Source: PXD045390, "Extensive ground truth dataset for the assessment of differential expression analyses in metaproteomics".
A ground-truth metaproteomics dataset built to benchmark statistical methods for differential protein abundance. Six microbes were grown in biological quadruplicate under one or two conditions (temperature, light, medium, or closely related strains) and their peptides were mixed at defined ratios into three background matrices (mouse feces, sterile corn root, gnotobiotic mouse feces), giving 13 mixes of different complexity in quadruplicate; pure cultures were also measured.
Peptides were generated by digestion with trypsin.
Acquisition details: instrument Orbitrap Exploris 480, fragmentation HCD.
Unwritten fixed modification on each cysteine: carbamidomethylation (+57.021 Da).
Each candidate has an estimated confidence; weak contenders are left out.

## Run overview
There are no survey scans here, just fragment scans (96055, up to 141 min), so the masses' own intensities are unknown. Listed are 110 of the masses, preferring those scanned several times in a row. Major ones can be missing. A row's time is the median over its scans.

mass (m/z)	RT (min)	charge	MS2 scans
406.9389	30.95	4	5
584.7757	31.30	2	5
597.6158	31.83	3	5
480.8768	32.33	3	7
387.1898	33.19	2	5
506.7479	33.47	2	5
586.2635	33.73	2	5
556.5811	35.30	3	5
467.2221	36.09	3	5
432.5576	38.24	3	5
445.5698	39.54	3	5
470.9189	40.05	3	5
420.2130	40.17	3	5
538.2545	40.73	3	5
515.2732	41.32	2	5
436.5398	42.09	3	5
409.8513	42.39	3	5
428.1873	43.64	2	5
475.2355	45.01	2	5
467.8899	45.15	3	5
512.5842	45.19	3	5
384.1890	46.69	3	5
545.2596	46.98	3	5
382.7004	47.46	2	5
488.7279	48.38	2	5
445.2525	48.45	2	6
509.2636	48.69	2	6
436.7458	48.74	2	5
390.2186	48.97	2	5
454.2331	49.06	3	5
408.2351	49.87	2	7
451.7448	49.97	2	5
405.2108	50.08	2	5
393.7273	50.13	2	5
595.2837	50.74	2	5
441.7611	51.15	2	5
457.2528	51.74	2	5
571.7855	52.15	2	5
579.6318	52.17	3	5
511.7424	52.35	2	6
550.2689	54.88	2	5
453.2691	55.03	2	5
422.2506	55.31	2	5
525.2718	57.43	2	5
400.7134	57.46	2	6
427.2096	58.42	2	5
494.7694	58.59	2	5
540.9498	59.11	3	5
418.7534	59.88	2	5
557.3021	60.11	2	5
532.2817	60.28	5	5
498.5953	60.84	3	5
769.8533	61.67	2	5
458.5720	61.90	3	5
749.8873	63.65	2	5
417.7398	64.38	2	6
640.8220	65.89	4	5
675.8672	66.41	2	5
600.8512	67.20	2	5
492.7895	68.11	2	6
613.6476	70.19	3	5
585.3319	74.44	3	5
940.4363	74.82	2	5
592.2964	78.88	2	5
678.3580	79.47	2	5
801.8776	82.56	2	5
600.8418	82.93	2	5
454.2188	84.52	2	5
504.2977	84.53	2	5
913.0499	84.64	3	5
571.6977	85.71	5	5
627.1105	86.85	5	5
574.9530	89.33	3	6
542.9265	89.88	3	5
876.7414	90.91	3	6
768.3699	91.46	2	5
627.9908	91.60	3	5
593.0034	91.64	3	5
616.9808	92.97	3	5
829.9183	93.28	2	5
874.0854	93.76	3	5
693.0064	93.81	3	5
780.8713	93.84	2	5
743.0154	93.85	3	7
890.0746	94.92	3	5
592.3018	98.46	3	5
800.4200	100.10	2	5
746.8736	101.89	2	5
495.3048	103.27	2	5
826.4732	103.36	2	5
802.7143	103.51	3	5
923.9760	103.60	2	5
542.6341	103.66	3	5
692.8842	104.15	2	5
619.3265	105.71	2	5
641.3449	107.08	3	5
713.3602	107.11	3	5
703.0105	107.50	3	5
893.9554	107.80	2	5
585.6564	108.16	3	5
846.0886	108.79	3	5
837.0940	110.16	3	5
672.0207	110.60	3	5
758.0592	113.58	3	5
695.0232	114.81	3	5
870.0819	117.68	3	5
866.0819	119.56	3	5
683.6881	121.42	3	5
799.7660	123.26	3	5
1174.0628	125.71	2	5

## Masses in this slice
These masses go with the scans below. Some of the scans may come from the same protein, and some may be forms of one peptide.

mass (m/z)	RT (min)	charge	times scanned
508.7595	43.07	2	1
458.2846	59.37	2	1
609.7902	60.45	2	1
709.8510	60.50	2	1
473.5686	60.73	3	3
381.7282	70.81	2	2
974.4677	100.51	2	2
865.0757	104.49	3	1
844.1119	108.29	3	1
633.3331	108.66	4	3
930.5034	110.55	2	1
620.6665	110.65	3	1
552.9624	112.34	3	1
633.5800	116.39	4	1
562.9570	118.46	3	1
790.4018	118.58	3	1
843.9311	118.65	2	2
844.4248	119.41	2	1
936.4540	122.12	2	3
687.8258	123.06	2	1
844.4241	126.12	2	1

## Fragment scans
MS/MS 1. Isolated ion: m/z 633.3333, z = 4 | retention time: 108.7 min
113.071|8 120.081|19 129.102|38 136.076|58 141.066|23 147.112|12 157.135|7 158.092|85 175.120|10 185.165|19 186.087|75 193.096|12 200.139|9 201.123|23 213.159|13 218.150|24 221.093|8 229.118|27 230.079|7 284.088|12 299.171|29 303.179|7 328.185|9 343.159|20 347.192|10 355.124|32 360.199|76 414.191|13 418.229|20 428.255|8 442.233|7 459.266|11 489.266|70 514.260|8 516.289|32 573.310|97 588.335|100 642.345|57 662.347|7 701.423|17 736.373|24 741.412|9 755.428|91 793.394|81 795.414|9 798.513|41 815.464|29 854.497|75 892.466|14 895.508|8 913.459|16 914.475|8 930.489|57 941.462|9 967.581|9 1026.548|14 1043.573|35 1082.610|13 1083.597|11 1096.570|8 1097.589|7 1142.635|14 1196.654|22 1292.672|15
Explained peaks: 175.120 is y1, 303.179 is y3, 360.199 is y4, 459.266 is y5, 516.289 is y6, 573.310 is y7, 736.373 is y8, 793.394 is y9, 892.466 is y10, 1292.672 is y14, 186.087 is b2, 299.171 is b3, 158.092 is a2, 120.081 is F immonium, 136.076 is Y immonium
Proposed peptide: NAIDLGEFIHKPVGFVGYGGVGGAR
P(correct): 0.99
From: FMN reductase (RL4637, Q1MAB8, Rhizobium johnstonii)
Probably mixed in: IKADDVIVIDNLVAAEAK (3+, m/z 633.03): 147.112 is y1, 218.150 is y2, 347.192 is y3, 418.229 is y4, 489.266 is y5, 588.335 is y6, 642.345 is b6, 701.423 is y7, 755.428 is b7, 815.464 is y8, 854.497 is b8, 930.489 is y9, 967.581 is b9, 1043.573 is y10, 1082.610 is b10, 1142.635 is y11, 1196.654 is b11

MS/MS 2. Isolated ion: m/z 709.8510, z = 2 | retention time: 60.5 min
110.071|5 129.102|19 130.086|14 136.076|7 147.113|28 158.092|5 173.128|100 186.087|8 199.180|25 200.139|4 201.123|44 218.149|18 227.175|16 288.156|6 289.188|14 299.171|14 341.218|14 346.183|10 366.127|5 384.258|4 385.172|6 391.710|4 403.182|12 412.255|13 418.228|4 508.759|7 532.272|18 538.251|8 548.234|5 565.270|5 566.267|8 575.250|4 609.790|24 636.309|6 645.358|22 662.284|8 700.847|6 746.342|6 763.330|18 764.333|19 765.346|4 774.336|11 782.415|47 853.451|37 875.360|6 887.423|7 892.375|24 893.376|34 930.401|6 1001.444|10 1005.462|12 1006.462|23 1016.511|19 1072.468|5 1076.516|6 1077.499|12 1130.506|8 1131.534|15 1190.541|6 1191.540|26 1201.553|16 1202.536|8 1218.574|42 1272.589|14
Explained peaks: 147.113 is y1, 218.149 is y2, 289.188 is y3, 418.228 is y4, 532.272 is y5, 645.358 is y6, 782.415 is y7, 391.710 is y7(2+), 853.451 is y8, 1016.511 is y9, 508.759 is y9(2+), 1131.534 is y10, 566.267 is y10(2+), 1218.574 is y11, 609.790 is y11(2+), 201.123 is b2, 288.156 is b3, 403.182 is b4, 774.336 is b7, 887.423 is b8, 1130.506 is b10, 1201.553 is b11, 1272.589 is b12, 129.102 is y1-H2O, 130.086 is y1-NH3, 200.139 is y2-H2O, 385.172 is b4-H2O, 548.234 is b5-H2O, 173.128 is a2, 746.342 is a7, 700.847 is precursor-H2O(2+), 366.127 is int(SDY), 110.071 is H immonium, 136.076 is Y immonium
Proposed peptide: SLSDYAHLNEAAK
P(correct): 0.99
From: FMN reductase (RL4637, Q1MAB8, Rhizobium johnstonii)

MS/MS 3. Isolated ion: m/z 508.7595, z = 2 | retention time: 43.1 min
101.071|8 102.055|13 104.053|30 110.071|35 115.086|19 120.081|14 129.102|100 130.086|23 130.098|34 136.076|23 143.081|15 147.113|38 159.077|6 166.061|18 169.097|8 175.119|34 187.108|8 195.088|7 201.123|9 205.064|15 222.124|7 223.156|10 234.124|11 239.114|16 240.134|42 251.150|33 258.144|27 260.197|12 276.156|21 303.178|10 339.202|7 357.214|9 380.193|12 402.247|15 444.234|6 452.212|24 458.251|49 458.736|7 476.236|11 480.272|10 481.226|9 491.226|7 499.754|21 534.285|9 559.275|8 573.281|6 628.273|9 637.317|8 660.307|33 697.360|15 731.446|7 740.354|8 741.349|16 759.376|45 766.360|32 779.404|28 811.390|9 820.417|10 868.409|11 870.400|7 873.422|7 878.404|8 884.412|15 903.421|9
Explained peaks: 147.113 is y1, 276.156 is y2, 637.317 is y5, 766.360 is y6, 903.421 is y7, 452.212 is y7(2+), 251.150 is b2, 380.193 is b3, 240.134 is b4(2+), 741.349 is b6, 870.400 is b7, 129.102 is y1-H2O, 130.086 is y1-NH3, 258.144 is y2-H2O, 223.156 is a2, 499.754 is precursor-H2O(2+), 102.055 is E immonium, 110.071 is H immonium, 120.081 is F immonium
Proposed peptide: LHEVFDEK
P(correct): 0.90
From: Glucose-6-phosphate 1-dehydrogenase (zwf, Q1M3Q4, Rhizobium johnstonii)

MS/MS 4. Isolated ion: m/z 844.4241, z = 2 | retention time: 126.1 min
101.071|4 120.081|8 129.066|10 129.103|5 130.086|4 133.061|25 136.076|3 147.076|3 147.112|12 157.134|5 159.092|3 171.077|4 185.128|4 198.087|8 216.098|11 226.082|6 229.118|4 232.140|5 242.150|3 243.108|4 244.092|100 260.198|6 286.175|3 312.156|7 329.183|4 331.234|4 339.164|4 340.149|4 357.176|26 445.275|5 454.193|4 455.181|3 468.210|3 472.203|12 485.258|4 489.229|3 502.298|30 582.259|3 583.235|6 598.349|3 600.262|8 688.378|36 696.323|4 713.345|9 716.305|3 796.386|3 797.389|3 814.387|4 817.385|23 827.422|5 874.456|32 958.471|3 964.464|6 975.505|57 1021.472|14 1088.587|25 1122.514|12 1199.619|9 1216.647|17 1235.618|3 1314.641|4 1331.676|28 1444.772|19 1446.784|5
Explained peaks: 147.112 is y1, 260.198 is y2, 331.234 is y3, 445.275 is y4, 502.298 is y5, 688.378 is y6, 874.456 is y7, 975.505 is y8, 1088.587 is y9, 1216.647 is y10, 1331.676 is y11, 244.092 is b2, 357.176 is b3, 472.203 is b4, 600.262 is b5, 713.345 is b6, 814.387 is b7, 129.103 is y1-H2O, 130.086 is y1-NH3, 958.471 is y8-NH3, 1199.619 is y10-NH3, 1314.641 is y11-NH3, 226.082 is b2-H2O, 339.164 is b3-H2O, 340.149 is b3-NH3, 454.193 is b4-H2O, 455.181 is b4-NH3, 583.235 is b5-NH3, 696.323 is b6-NH3, 796.386 is b7-H2O, 216.098 is a2, 329.183 is a3, 157.134 is int(AL-CO), 185.128 is int(AL), 229.118 is int(LD), 242.150 is int(QL), 243.108 is int(GNA), 101.071 is Q immonium, 159.092 is W immonium, 797.389 is b7-H2O iso1
Proposed peptide: N[Deamidated]QLDQLTWWGNALK
P(correct): 0.80
Not ruled out: NQ[Deamidated]LDQLTWWGNALK (prob. 0.20)
Positional isomers that this scan does not fully resolve.
From: FMN reductase (RL4637, Q1MAB8, Rhizobium johnstonii)

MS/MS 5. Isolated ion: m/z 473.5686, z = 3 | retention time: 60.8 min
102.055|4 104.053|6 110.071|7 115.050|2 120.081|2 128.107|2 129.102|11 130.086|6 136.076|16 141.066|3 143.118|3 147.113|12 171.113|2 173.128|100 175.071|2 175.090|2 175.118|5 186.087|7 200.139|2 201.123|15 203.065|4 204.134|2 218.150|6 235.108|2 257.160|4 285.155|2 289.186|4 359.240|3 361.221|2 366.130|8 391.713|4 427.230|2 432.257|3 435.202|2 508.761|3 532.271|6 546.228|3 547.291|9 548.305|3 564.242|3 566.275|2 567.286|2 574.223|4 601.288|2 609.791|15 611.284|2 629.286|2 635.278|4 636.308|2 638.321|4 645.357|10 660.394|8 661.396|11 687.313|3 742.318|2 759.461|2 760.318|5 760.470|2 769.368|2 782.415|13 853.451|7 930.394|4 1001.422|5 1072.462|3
Same neutral mass as scan 2, in a different charge state and at about the same time. Shared peaks include that scan's y5, y6, y7, y7(2+), y8, y9(2+), y10(2+) and y11(2+).
Explained peaks: 147.113 is y1, 218.150 is y2, 289.186 is y3, 532.271 is y5, 645.357 is y6, 782.415 is y7, 391.713 is y7(2+), 853.451 is y8, 427.230 is y8(2+), 508.761 is y9(2+), 566.275 is y10(2+), 609.791 is y11(2+), 201.123 is b2, 129.102 is y1-H2O, 130.086 is y1-NH3, 200.139 is y2-H2O, 173.128 is a2, 175.071 is int(SD-CO), 203.065 is int(SD), 235.108 is int(YA), 366.130 is int(SDY), 102.055 is E immonium, 110.071 is H immonium, 136.076 is Y immonium
Proposed peptide: SLSDYAHLNEAAK
P(correct): 0.99
From: FMN reductase (RL4637, Q1MAB8, Rhizobium johnstonii)
Probably mixed in: GGAVLETLGK (2+, m/z 472.78): 115.050 is b2, 186.087 is b3, 204.134 is y2, 285.155 is b4, 660.394 is y6, 759.461 is y7

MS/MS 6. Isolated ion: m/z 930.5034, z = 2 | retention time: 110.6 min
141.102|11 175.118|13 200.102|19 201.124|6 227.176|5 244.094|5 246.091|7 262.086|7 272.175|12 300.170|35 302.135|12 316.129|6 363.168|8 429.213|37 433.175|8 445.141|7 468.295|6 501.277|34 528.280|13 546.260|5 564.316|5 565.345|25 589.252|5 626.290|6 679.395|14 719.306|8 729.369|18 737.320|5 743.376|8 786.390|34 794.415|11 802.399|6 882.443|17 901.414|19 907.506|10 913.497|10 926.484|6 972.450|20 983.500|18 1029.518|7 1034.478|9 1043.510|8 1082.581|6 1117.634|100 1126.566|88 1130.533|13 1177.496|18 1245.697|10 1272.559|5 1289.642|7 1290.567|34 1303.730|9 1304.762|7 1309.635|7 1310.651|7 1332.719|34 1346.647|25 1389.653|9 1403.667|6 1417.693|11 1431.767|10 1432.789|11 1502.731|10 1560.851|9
Explained peaks: 175.118 is y1, 468.295 is y4, 565.345 is y5, 679.395 is y6, 794.415 is y7, 907.506 is y8, 1117.634 is y10, 1245.697 is y11, 1332.719 is y12, 1560.851 is y14, 300.170 is b2, 429.213 is b3, 528.280 is b4, 743.376 is b6, 272.175 is a2
Proposed peptide: LWEVSQPLLDNPPPVR
P(correct): 0.99
From: Glucose-6-phosphate 1-dehydrogenase (zwf, Q1M3Q4, Rhizobium johnstonii)
Probably mixed in: NM[Oxidation]ITGAAQMDGAILVCSAADGPMPQTR (3+, m/z 931.43): 262.086 is b2, 501.277 is y4, 729.369 is y6, 786.390 is y7, 901.414 is y8, 972.450 is y9, 1177.496 is b12, 1403.667 is b14, 1502.731 is b15

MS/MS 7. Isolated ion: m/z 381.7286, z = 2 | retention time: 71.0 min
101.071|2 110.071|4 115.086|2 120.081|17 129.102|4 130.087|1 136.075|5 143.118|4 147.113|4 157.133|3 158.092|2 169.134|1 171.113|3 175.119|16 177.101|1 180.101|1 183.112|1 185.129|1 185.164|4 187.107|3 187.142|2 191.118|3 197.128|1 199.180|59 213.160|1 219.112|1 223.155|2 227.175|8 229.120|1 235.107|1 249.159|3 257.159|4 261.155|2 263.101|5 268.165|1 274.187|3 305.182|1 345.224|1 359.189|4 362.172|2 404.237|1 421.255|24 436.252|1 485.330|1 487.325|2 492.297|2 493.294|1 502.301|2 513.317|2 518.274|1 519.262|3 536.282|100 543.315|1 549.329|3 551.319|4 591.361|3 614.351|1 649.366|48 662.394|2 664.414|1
Explained peaks: no assignments
Proposed peptide: unidentified

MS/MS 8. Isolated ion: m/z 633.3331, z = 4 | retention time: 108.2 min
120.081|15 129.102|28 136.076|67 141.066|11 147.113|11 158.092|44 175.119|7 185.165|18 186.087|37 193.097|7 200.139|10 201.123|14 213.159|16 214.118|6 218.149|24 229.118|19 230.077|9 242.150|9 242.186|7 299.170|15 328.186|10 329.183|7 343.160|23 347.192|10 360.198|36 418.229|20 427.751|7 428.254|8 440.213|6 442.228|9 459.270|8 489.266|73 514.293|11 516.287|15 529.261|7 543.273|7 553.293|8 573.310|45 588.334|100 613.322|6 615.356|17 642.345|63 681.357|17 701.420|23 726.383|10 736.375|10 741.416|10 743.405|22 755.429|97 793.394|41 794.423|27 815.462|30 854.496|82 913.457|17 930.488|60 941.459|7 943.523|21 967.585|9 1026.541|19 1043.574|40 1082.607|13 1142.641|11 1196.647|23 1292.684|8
The same precursor as scan 1 and at about the same time. The peaks in common include that scan's y1, y4, y5, y6, y7, y8, y9 and y14.
Explained peaks: 175.119 is y1, 360.198 is y4, 459.270 is y5, 516.287 is y6, 573.310 is y7, 736.375 is y8, 793.394 is y9, 1292.684 is y14, 186.087 is b2, 299.170 is b3, 158.092 is a2, 214.118 is int(GGV), 120.081 is F immonium, 136.076 is Y immonium
Proposed peptide: NAIDLGEFIHKPVGFVGYGGVGGAR
P(correct): 0.90
From: FMN reductase (RL4637, Q1MAB8, Rhizobium johnstonii)
Probably mixed in: IKADDVIVIDNLVAAEAK (3+, m/z 633.03): 147.113 is y1, 218.149 is y2, 242.186 is b2, 347.192 is y3, 418.229 is y4, 489.266 is y5, 543.273 is b5, 588.334 is y6, 642.345 is b6, 701.420 is y7, 755.429 is b7, 815.462 is y8, 854.496 is b8, 930.488 is y9, 967.585 is b9, 1043.574 is y10, 1082.607 is b10, 1142.641 is y11, 1196.647 is b11

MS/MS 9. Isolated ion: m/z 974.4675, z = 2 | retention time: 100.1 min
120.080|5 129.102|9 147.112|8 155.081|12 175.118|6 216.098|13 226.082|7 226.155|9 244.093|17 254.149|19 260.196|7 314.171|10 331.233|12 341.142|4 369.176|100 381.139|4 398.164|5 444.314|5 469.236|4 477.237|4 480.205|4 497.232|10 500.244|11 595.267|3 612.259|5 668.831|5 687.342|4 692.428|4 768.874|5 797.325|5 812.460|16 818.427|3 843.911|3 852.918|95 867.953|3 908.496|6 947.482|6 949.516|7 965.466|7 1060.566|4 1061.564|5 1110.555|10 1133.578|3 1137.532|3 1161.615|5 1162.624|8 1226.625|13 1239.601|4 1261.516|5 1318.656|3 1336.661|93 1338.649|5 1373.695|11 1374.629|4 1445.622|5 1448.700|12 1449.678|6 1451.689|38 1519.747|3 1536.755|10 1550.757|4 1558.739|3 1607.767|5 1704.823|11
Explained peaks: 147.112 is y1, 260.196 is y2, 331.233 is y3, 444.314 is y4, 692.428 is y6, 908.496 is y8, 1110.555 is y10, 1239.601 is y11, 1336.661 is y12, 668.831 is y12(2+), 1451.689 is y13, 1550.757 is y14, 1607.767 is y15, 1704.823 is y16, 852.918 is y16(2+), 244.093 is b2, 341.142 is b3, 398.164 is b4, 497.232 is b5, 612.259 is b6, 129.102 is y1-H2O, 1318.656 is y12-H2O, 843.911 is y16-H2O(2+), 226.082 is b2-H2O, 381.139 is b4-NH3, 480.205 is b5-NH3, 216.098 is a2, 469.236 is a5, 155.081 is int(PG), 254.149 is int(PGV), 369.176 is int(PGVD), 595.267 is int(PGVDPE), 120.080 is F immonium
Proposed peptide: NEPGVDPESDTDTFIALK
P(correct): 0.99
From: Glucose-6-phosphate 1-dehydrogenase (zwf, Q1M3Q4, Rhizobium johnstonii)
Probably mixed in: VDVVYFGGYHPEGGLLAR (2+, m/z 975.00): 175.118 is y1, 314.171 is b3, 812.460 is y8, 949.516 is y9, 1137.532 is b10, 1226.625 is y12, 1373.695 is y13, 1536.755 is y14

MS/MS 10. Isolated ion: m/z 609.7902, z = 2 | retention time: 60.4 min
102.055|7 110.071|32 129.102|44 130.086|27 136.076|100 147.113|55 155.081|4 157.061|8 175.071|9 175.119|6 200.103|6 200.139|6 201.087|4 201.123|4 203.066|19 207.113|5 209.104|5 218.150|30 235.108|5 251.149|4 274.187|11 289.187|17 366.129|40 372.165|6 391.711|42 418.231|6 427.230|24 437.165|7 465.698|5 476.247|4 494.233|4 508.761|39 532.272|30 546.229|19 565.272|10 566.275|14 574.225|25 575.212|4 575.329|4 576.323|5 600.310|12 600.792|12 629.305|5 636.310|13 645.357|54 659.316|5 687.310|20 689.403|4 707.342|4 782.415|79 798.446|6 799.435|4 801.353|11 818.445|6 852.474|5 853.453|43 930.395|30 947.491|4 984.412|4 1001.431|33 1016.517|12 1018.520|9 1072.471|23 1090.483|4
Compared with scan 5, the neutral mass is about 200.12 Da lighter. Recurring here: scan 5's y5, y6, y7, y7(2+), y8, y8(2+), y9(2+) and y10(2+).
Explained peaks: 147.113 is y1, 218.150 is y2, 289.187 is y3, 418.231 is y4, 532.272 is y5, 645.357 is y6, 782.415 is y7, 391.711 is y7(2+), 853.453 is y8, 427.230 is y8(2+), 1016.517 is y9, 508.761 is y9(2+), 566.275 is y10(2+), 203.066 is b2, 366.129 is b3, 437.165 is b4, 574.225 is b5, 687.310 is b6, 801.353 is b7, 930.395 is b8, 465.698 is b8(2+), 1001.431 is b9, 1072.471 is b10, 129.102 is y1-H2O, 130.086 is y1-NH3, 200.139 is y2-H2O, 201.123 is y2-NH3, 984.412 is b9-NH3, 175.071 is a2, 546.229 is a5, 659.316 is a6, 600.792 is precursor-H2O(2+), 201.087 is int(EA), 207.113 is int(YA-CO), 209.104 is int(AH), 235.108 is int(YA), 251.149 is int(HL), 372.165 is int(YAH), 494.233 is int(HLNE), 102.055 is E immonium, 110.071 is H immonium, 136.076 is Y immonium
Proposed peptide: SDYAHLNEAAK
P(correct): 0.99
From: FMN reductase (RL4637, Q1MAB8, Rhizobium johnstonii)

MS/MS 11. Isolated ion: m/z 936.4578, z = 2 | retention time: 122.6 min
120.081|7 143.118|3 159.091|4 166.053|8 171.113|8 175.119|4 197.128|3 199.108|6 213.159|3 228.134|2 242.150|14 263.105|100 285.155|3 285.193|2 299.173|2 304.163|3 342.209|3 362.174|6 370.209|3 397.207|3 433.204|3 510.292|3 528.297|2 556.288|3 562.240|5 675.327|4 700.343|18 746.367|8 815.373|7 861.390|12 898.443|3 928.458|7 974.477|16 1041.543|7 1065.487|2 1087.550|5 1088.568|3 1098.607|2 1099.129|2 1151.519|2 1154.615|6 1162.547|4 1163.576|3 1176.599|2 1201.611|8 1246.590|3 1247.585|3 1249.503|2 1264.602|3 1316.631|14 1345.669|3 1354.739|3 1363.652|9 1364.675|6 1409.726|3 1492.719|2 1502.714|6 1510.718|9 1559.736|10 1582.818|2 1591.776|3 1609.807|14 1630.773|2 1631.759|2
Explained peaks: 175.119 is y1, 304.163 is y2, 433.204 is y3, 562.240 is y4, 675.327 is y5, 746.367 is y6, 861.390 is y7, 974.477 is y8, 1201.611 is y10, 1316.631 is y11, 1502.714 is y12, 1559.736 is y13, 1630.773 is y14, 171.113 is b2, 242.150 is b3, 370.209 is b5, 556.288 is b6, 898.443 is b9, 143.118 is a2, 159.091 is W immonium
Proposed peptide: VAAAGWDNLLDALEEER
P(correct): 0.99
From: Uncharacterized protein (RL2129, Q1MHE2, Rhizobium johnstonii)

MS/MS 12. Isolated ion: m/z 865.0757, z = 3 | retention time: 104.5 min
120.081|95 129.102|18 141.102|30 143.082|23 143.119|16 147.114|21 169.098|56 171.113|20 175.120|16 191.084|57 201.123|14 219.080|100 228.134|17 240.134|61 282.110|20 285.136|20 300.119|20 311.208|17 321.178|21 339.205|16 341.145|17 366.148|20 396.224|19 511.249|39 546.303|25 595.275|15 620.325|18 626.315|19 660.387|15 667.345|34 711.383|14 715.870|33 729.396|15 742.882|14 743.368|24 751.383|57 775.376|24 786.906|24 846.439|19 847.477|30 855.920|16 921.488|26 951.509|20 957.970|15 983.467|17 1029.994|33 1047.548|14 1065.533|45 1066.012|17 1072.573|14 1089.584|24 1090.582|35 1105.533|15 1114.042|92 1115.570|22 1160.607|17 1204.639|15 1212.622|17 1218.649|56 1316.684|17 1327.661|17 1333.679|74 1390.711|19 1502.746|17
Explained peaks: 147.114 is y1, 321.178 is y3, 620.325 is y6, 983.467 is y9, 957.970 is y19(2+), 1029.994 is y21(2+), 1114.042 is y23(2+), 219.080 is b2, 366.148 is b3, 129.102 is y1-H2O, 1105.533 is y23-NH3(2+), 191.084 is a2, 228.134 is int(VGA), 120.081 is F immonium
Proposed peptide: SMFPAGSGVGAQGPDHLTFDLADSSK selected as M+1
P(correct): 0.90
From: Glucose-6-phosphate 1-dehydrogenase (zwf, Q1M3Q4, Rhizobium johnstonii)

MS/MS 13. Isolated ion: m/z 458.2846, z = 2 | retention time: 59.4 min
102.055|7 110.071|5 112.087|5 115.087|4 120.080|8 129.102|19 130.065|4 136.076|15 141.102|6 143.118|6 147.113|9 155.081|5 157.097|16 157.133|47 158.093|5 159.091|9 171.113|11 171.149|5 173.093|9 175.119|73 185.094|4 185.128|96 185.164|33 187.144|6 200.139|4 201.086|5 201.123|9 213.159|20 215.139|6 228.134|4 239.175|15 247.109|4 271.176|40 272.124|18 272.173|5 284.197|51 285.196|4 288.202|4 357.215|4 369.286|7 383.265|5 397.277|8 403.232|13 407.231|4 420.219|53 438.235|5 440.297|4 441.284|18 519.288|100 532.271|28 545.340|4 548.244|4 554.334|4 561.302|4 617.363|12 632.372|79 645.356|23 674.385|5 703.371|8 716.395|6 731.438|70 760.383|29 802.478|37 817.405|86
Explained peaks: 175.119 is y1, 420.219 is y4, 519.288 is y5, 632.372 is y6, 731.438 is y7, 802.478 is y8, 185.128 is b2, 284.197 is b3, 397.277 is b4, 158.093 is y1-NH3, 357.215 is y7-H2O(2+), 157.133 is a2, 369.286 is a4, 143.118 is int(AV-CO), 171.113 is int(AV), 185.164 is int(VI-CO), 213.159 is int(VI), 383.265 is int(AVIV), 112.087 is R-NH3 immonium
Proposed peptide: IAVIVGSTR
P(correct): 0.99
From: FMN reductase (RL4637, Q1MAB8, Rhizobium johnstonii)
Probably mixed in: VGDLELDR (2+, m/z 458.74): 157.097 is b2, 272.124 is b3, 403.232 is y3, 532.271 is y4, 645.356 is y5, 760.383 is y6, 817.405 is y7

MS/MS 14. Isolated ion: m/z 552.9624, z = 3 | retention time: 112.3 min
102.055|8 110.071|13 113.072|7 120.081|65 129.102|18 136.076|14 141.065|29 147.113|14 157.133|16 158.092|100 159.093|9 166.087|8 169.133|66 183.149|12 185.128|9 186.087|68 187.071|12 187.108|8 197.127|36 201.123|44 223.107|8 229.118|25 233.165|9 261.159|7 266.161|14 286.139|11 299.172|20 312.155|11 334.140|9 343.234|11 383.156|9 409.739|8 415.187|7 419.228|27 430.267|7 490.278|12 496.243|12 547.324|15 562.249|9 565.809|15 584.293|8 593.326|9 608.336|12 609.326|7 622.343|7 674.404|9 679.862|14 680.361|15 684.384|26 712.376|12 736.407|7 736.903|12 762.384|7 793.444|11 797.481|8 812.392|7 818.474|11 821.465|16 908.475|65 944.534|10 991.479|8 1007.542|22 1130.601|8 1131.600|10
Against scan 1, this peptide measures about 873.44 Da lighter. Shared peaks include scan 1's b2 and b3. Moved by the same mass: scan 1's y14 to 419.228 (y4 here).
Explained peaks: 166.087 is y1, 223.107 is y2, 419.228 is y4, 547.324 is y5, 684.384 is y6, 797.481 is y7, 944.534 is y8, 1130.601 is y10, 565.809 is y10(2+), 622.343 is y11(2+), 679.862 is y12(2+), 736.407 is y13(2+), 186.087 is b2, 299.172 is b3, 584.293 is b6, 158.092 is a2, 286.139 is int(DLG), 334.140 is int(GEF), 102.055 is E immonium, 110.071 is H immonium, 120.081 is F immonium, 680.361 is y12(2+) iso1, 736.903 is y13(2+) iso1, 1131.600 is y10 iso1
Proposed peptide: NAIDLGEFIHKPVGF
P(correct): 0.99
From: FMN reductase (RL4637, Q1MAB8, Rhizobium johnstonii)

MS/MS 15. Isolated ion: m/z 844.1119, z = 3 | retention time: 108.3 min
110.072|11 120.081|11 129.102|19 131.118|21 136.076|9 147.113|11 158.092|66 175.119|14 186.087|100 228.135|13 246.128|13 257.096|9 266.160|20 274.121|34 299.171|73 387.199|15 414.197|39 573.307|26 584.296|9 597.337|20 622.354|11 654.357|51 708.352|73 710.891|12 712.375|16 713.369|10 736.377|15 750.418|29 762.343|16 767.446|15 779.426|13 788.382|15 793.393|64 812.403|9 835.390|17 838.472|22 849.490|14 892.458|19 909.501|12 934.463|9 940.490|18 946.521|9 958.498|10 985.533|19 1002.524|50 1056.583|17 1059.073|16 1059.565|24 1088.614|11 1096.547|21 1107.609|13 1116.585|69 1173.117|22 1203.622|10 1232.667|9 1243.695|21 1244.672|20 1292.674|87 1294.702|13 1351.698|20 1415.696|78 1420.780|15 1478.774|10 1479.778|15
Same neutral mass as scan 1, at another charge and at about the same time. Shared peaks include scan 1's b2, b3, y1, y7, y8, y9, y10 and y14.
Explained peaks: 175.119 is y1, 573.307 is y7, 736.377 is y8, 793.393 is y9, 892.458 is y10, 1096.547 is y12, 1292.674 is y14, 1420.780 is y15, 710.891 is y15(2+), 779.426 is y16(2+), 909.501 is y18(2+), 1002.524 is y20(2+), 1059.073 is y21(2+), 1116.585 is y22(2+), 1173.117 is y23(2+), 186.087 is b2, 299.171 is b3, 414.197 is b4, 584.296 is b6, 158.092 is a2, 266.160 is int(HK), 110.072 is H immonium, 120.081 is F immonium, 136.076 is Y immonium
Proposed peptide: NAIDLGEFIHKPVGFVGYGGVGGAR
P(correct): 0.99
From: FMN reductase (RL4637, Q1MAB8, Rhizobium johnstonii)
Probably mixed in: LCPDM[Oxidation]AFAIGPLPDR (2+, m/z 844.91): 274.121 is b2, 387.199 is y3, 597.337 is y5, 654.357 is y6, 838.472 is y8, 1056.583 is y10, 1203.622 is y11, 1415.696 is y13

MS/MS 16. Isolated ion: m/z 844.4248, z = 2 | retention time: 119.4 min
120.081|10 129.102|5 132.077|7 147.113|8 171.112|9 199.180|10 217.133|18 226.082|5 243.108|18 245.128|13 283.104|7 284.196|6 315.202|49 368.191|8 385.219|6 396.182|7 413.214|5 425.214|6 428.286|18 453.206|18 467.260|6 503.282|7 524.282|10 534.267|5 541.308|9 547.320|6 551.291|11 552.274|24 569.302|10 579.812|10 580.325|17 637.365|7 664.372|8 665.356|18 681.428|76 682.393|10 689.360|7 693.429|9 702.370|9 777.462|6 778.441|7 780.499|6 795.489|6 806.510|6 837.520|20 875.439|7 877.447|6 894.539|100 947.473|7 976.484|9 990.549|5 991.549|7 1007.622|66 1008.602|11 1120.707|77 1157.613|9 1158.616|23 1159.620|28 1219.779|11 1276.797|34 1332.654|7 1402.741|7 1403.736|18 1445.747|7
Explained peaks: 147.113 is y1, 503.282 is y5, 689.360 is y6, 875.439 is y7, 976.484 is y8, 1332.654 is y11, 1445.747 is y12, 243.108 is b2, 129.102 is y1-H2O, 226.082 is b2-NH3, 453.206 is b4-H2O
Proposed peptide: NQLDQLTWWGN[Deamidated]ALK
P(correct): 0.85
From: FMN reductase (RL4637, Q1MAB8, Rhizobium johnstonii)

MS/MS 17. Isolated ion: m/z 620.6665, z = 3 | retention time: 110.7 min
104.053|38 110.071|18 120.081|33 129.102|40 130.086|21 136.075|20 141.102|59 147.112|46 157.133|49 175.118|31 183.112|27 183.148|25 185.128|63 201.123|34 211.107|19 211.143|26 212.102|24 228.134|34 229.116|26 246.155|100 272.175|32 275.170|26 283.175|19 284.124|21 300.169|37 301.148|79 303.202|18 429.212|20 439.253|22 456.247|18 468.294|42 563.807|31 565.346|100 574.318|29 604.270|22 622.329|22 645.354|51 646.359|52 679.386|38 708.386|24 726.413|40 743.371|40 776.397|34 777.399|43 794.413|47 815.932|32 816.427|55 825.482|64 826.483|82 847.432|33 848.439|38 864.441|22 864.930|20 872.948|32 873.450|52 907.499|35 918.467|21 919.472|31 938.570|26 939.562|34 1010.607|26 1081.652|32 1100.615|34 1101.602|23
Same neutral mass as scan 6, at another charge and at about the same time. Recurring here: that scan's b3, b6, y1, y4, y5, y6, y7 and y8.
Explained peaks: 175.118 is y1, 468.294 is y4, 565.346 is y5, 283.175 is y5(2+), 679.386 is y6, 794.413 is y7, 907.499 is y8, 300.169 is b2, 429.212 is b3, 743.371 is b6, 776.397 is y7-H2O, 1100.615 is y10-NH3, 272.175 is a2, 439.253 is int(PLLD), 456.247 is int(LLDN)
Proposed peptide: LWEVSQPLLDNPPPVR
P(correct): 0.90
From: Glucose-6-phosphate 1-dehydrogenase (zwf, Q1M3Q4, Rhizobium johnstonii)
Probably mixed in: VIDREIVLAAMADAIQK (3+, m/z 619.35): 147.112 is y1, 275.170 is y2, 574.318 is y5, 645.354 is y6, 726.413 is b6, 825.482 is b7, 847.432 is y8, 918.467 is y9, 938.570 is b8

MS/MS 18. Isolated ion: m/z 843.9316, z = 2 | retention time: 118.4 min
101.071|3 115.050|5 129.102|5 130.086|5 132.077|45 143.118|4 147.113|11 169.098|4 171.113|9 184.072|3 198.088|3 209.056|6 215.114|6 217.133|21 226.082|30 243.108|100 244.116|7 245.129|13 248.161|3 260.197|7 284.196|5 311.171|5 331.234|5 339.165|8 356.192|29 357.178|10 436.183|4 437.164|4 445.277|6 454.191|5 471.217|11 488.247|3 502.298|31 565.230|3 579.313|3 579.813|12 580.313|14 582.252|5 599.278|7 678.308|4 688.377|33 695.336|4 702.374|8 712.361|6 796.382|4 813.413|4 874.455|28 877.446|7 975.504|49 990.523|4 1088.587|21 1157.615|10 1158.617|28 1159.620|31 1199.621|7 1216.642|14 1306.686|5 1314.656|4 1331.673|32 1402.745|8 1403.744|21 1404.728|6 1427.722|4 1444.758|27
Compared with scan 16, this peptide measures about 0.99 Da lighter. The peaks in common include scan 16's b2 and y1. Shifted by that mass: scan 16's y5 to 502.298, y6 to 688.377, y7 to 874.455, y8 to 975.504, y11 to 1331.673.
Explained peaks: 147.113 is y1, 260.197 is y2, 331.234 is y3, 445.277 is y4, 502.298 is y5, 688.377 is y6, 874.455 is y7, 975.504 is y8, 1088.587 is y9, 1216.642 is y10, 1331.673 is y11, 1444.758 is y12, 243.108 is b2, 356.192 is b3, 471.217 is b4, 599.278 is b5, 712.361 is b6, 813.413 is b7, 129.102 is y1-H2O, 130.086 is y1-NH3, 1199.621 is y10-NH3, 1314.656 is y11-NH3, 1427.722 is y12-NH3, 226.082 is b2-NH3, 339.165 is b3-NH3, 454.191 is b4-NH3, 582.252 is b5-NH3, 695.336 is b6-NH3, 796.382 is b7-NH3, 215.114 is a2, 357.178 is int(QLD), 101.071 is Q immonium
Proposed peptide: NQLDQLTWWGNALK
P(correct): 0.99
From: FMN reductase (RL4637, Q1MAB8, Rhizobium johnstonii)

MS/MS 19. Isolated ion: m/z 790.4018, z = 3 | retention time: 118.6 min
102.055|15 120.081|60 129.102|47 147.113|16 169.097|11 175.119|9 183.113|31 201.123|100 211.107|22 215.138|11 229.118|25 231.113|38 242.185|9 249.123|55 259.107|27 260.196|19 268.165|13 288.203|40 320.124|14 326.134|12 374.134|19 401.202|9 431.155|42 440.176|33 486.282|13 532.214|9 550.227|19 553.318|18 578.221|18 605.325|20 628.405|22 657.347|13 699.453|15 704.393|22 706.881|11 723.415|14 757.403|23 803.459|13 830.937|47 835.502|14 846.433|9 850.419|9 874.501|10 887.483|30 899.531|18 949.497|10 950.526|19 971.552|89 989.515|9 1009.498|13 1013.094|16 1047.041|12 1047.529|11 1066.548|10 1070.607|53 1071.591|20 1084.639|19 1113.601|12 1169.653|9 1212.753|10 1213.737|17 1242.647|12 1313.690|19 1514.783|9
Explained peaks: 147.113 is y1, 260.196 is y2, 628.405 is y6, 950.526 is y9, 1113.601 is y10, 1242.647 is y11, 1313.690 is y12, 657.347 is y12(2+), 706.881 is y13(2+), 757.403 is y14(2+), 830.937 is y15(2+), 887.483 is y16(2+), 989.515 is y18(2+), 1047.041 is y19(2+), 129.102 is y1-H2O, 242.185 is y2-H2O, 259.107 is b2-H2O, 374.134 is b3-H2O, 431.155 is b4-H2O, 578.221 is b5-H2O, 102.055 is a1, 249.123 is a2, 320.124 is int(FDG), 401.202 is int(TVAE), 120.081 is F immonium
Proposed peptide: EFDGFIFTVAEYNHAPTAVLK
P(correct): 0.99
From: FMN reductase (RL4637, Q1MAB8, Rhizobium johnstonii)

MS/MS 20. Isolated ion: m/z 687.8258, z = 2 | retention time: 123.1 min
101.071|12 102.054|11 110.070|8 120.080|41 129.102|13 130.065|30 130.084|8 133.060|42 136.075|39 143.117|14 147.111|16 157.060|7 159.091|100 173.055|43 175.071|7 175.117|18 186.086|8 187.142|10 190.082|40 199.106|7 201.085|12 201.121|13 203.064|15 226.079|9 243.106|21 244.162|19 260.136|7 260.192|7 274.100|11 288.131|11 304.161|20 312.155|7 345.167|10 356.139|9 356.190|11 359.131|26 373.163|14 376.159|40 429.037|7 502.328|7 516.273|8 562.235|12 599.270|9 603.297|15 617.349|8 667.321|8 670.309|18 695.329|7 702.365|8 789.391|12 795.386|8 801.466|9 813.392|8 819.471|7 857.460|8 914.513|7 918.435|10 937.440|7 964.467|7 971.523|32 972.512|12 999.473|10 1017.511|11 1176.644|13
Compared with scan 18, the neutral mass is about 312.21 Da lighter. The peaks in common include scan 18's b2, b3 and b5. Shifted by that mass: scan 18's y4 to 133.060 (y1 here), y5 to 190.082 (y2 here), y6 to 376.159 (y3 here), y7 to 562.235 (y4 here).
Explained peaks: 133.060 is y1, 190.082 is y2, 376.159 is y3, 562.235 is y4, 243.106 is b2, 356.190 is b3, 599.270 is b5, 813.392 is b7, 999.473 is b8, 173.055 is y2-NH3, 359.131 is y3-NH3, 226.079 is b2-NH3, 695.329 is b6-NH3, 795.386 is b7-H2O, 101.071 is Q immonium, 159.091 is W immonium
Proposed peptide: NQLDQLTWWGN
P(correct): 0.99
From: FMN reductase (RL4637, Q1MAB8, Rhizobium johnstonii)

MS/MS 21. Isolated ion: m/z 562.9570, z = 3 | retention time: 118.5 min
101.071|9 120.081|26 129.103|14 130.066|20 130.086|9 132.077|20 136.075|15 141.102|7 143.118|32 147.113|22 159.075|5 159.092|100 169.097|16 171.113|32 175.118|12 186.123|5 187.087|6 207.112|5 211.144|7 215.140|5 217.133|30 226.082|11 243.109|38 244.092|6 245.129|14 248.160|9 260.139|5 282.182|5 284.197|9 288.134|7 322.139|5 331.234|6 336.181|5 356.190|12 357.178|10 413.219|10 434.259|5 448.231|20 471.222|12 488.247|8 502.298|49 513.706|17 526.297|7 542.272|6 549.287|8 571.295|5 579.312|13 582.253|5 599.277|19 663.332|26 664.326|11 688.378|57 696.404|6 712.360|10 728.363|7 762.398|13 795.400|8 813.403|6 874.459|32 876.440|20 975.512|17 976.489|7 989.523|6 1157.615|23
Same neutral mass as scan 18, in a different charge state and at about the same time. Recurring here: scan 18's b6, b7, y1, y3, y5, y6, y7 and y8.
Explained peaks: 147.113 is y1, 331.234 is y3, 502.298 is y5, 688.378 is y6, 874.459 is y7, 975.512 is y8, 243.109 is b2, 356.190 is b3, 471.222 is b4, 599.277 is b5, 712.360 is b6, 813.403 is b7, 129.103 is y1-H2O, 130.086 is y1-NH3, 336.181 is y6-NH3(2+), 226.082 is b2-NH3, 582.253 is b5-NH3, 795.400 is b7-H2O, 215.140 is int(LT), 244.092 is int(DQ), 260.139 is int(TW-CO), 288.134 is int(TW), 357.178 is int(QLD), 101.071 is Q immonium, 159.092 is W immonium
Proposed peptide: NQLDQLTWWGNALK
P(correct): 0.99
From: FMN reductase (RL4637, Q1MAB8, Rhizobium johnstonii)
Probably mixed in: GLLPFPAINVNDSVTK (3+, m/z 562.31): 171.113 is b2, 248.160 is y2, 284.197 is b3, 434.259 is y4, 549.287 is y5, 663.332 is y6, 696.404 is b7, 762.398 is y7, 876.440 is y8, 989.523 is y9, 1157.615 is y11

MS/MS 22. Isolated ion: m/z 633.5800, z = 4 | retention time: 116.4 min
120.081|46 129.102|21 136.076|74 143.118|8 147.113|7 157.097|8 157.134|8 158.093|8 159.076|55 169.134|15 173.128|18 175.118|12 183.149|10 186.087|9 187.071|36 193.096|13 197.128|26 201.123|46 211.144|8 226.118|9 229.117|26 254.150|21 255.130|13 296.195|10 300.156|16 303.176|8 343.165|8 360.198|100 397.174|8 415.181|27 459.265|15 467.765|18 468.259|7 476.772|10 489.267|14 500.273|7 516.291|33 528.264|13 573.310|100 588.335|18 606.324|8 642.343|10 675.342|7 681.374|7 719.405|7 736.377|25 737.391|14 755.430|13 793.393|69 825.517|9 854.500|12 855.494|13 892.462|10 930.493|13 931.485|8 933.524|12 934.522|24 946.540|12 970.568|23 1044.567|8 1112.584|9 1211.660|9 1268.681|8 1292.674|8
Relative to scan 15, the neutral mass is about 0.98 Da heavier. Recurring here: scan 15's y1, y7, y8, y9, y10 and y14. Moved by the same mass: scan 15's b3 to 300.156, b4 to 415.181.
Explained peaks: 175.118 is y1, 303.176 is y3, 360.198 is y4, 459.265 is y5, 516.291 is y6, 573.310 is y7, 736.377 is y8, 793.393 is y9, 892.462 is y10, 1292.674 is y14, 187.071 is b2, 300.156 is b3, 415.181 is b4, 528.264 is b5, 158.093 is y1-NH3, 397.174 is b4-H2O, 159.076 is a2, 500.273 is a5, 129.102 is int(VG-CO), 157.097 is int(VG), 169.134 is int(PV-CO), 186.087 is int(GGA), 197.128 is int(PV), 201.123 is int(ID-CO), 229.117 is int(ID), 254.150 is int(PVG), 120.081 is F immonium, 136.076 is Y immonium
Proposed peptide: N[Deamidated]AIDLGEFIHKPVGFVGYGGVGGAR
P(correct): 0.98
From: FMN reductase (RL4637, Q1MAB8, Rhizobium johnstonii)

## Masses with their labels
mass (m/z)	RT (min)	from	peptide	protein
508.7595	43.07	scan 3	LHEVFDEK	zwf
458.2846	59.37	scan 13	IAVIVGSTR	FMN reductase (Q1MAB8)
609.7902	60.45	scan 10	SDYAHLNEAAK	FMN reductase (Q1MAB8)
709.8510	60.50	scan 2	SLSDYAHLNEAAK	FMN reductase (Q1MAB8)
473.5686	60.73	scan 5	SLSDYAHLNEAAK	FMN reductase (Q1MAB8)
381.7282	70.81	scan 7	not assigned	-
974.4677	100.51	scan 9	NEPGVDPESDTDTFIALK	zwf
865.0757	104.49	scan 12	SMFPAGSGVGAQGPDHLTFDLADSSK selected as M+1	zwf
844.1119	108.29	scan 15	NAIDLGEFIHKPVGFVGYGGVGGAR	FMN reductase (Q1MAB8)
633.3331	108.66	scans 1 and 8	NAIDLGEFIHKPVGFVGYGGVGGAR	FMN reductase (Q1MAB8)
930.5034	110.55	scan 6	LWEVSQPLLDNPPPVR	zwf
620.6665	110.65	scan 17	LWEVSQPLLDNPPPVR	zwf
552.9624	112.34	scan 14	NAIDLGEFIHKPVGF	FMN reductase (Q1MAB8)
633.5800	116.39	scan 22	N[Deamidated]AIDLGEFIHKPVGFVGYGGVGGAR	FMN reductase (Q1MAB8)
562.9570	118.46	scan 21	NQLDQLTWWGNALK	FMN reductase (Q1MAB8)
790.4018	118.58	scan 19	EFDGFIFTVAEYNHAPTAVLK	FMN reductase (Q1MAB8)
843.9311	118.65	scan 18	NQLDQLTWWGNALK	FMN reductase (Q1MAB8)
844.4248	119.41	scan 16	NQLDQLTWWGN[Deamidated]ALK	FMN reductase (Q1MAB8)
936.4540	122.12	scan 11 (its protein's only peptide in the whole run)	VAAAGWDNLLDALEEER	Uncharacterized protein (Q1MHE2) (rests on one peptide)
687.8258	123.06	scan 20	NQLDQLTWWGN	FMN reductase (Q1MAB8)
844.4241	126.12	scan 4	N[Deamidated]QLDQLTWWGNALK (site uncertain)	FMN reductase (Q1MAB8)

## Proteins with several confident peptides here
- Scans 1, 2, 4, 5, 8, 10, 13, 14, 15, 16, 18, 19, 20, 21 and 22: 8 peptides of FMN reductase (RL4637, Q1MAB8, Rhizobium johnstonii). These scans cover residues 9-17, 76-121 and 158-184 of its 193 residues.
- Scans 3, 6, 9, 12 and 17: 4 peptides of Glucose-6-phosphate 1-dehydrogenase (zwf, Q1M3Q4, Rhizobium johnstonii). These scans cover residues 170-177, 296-313, 351-376 and 438-453 of its 488 residues.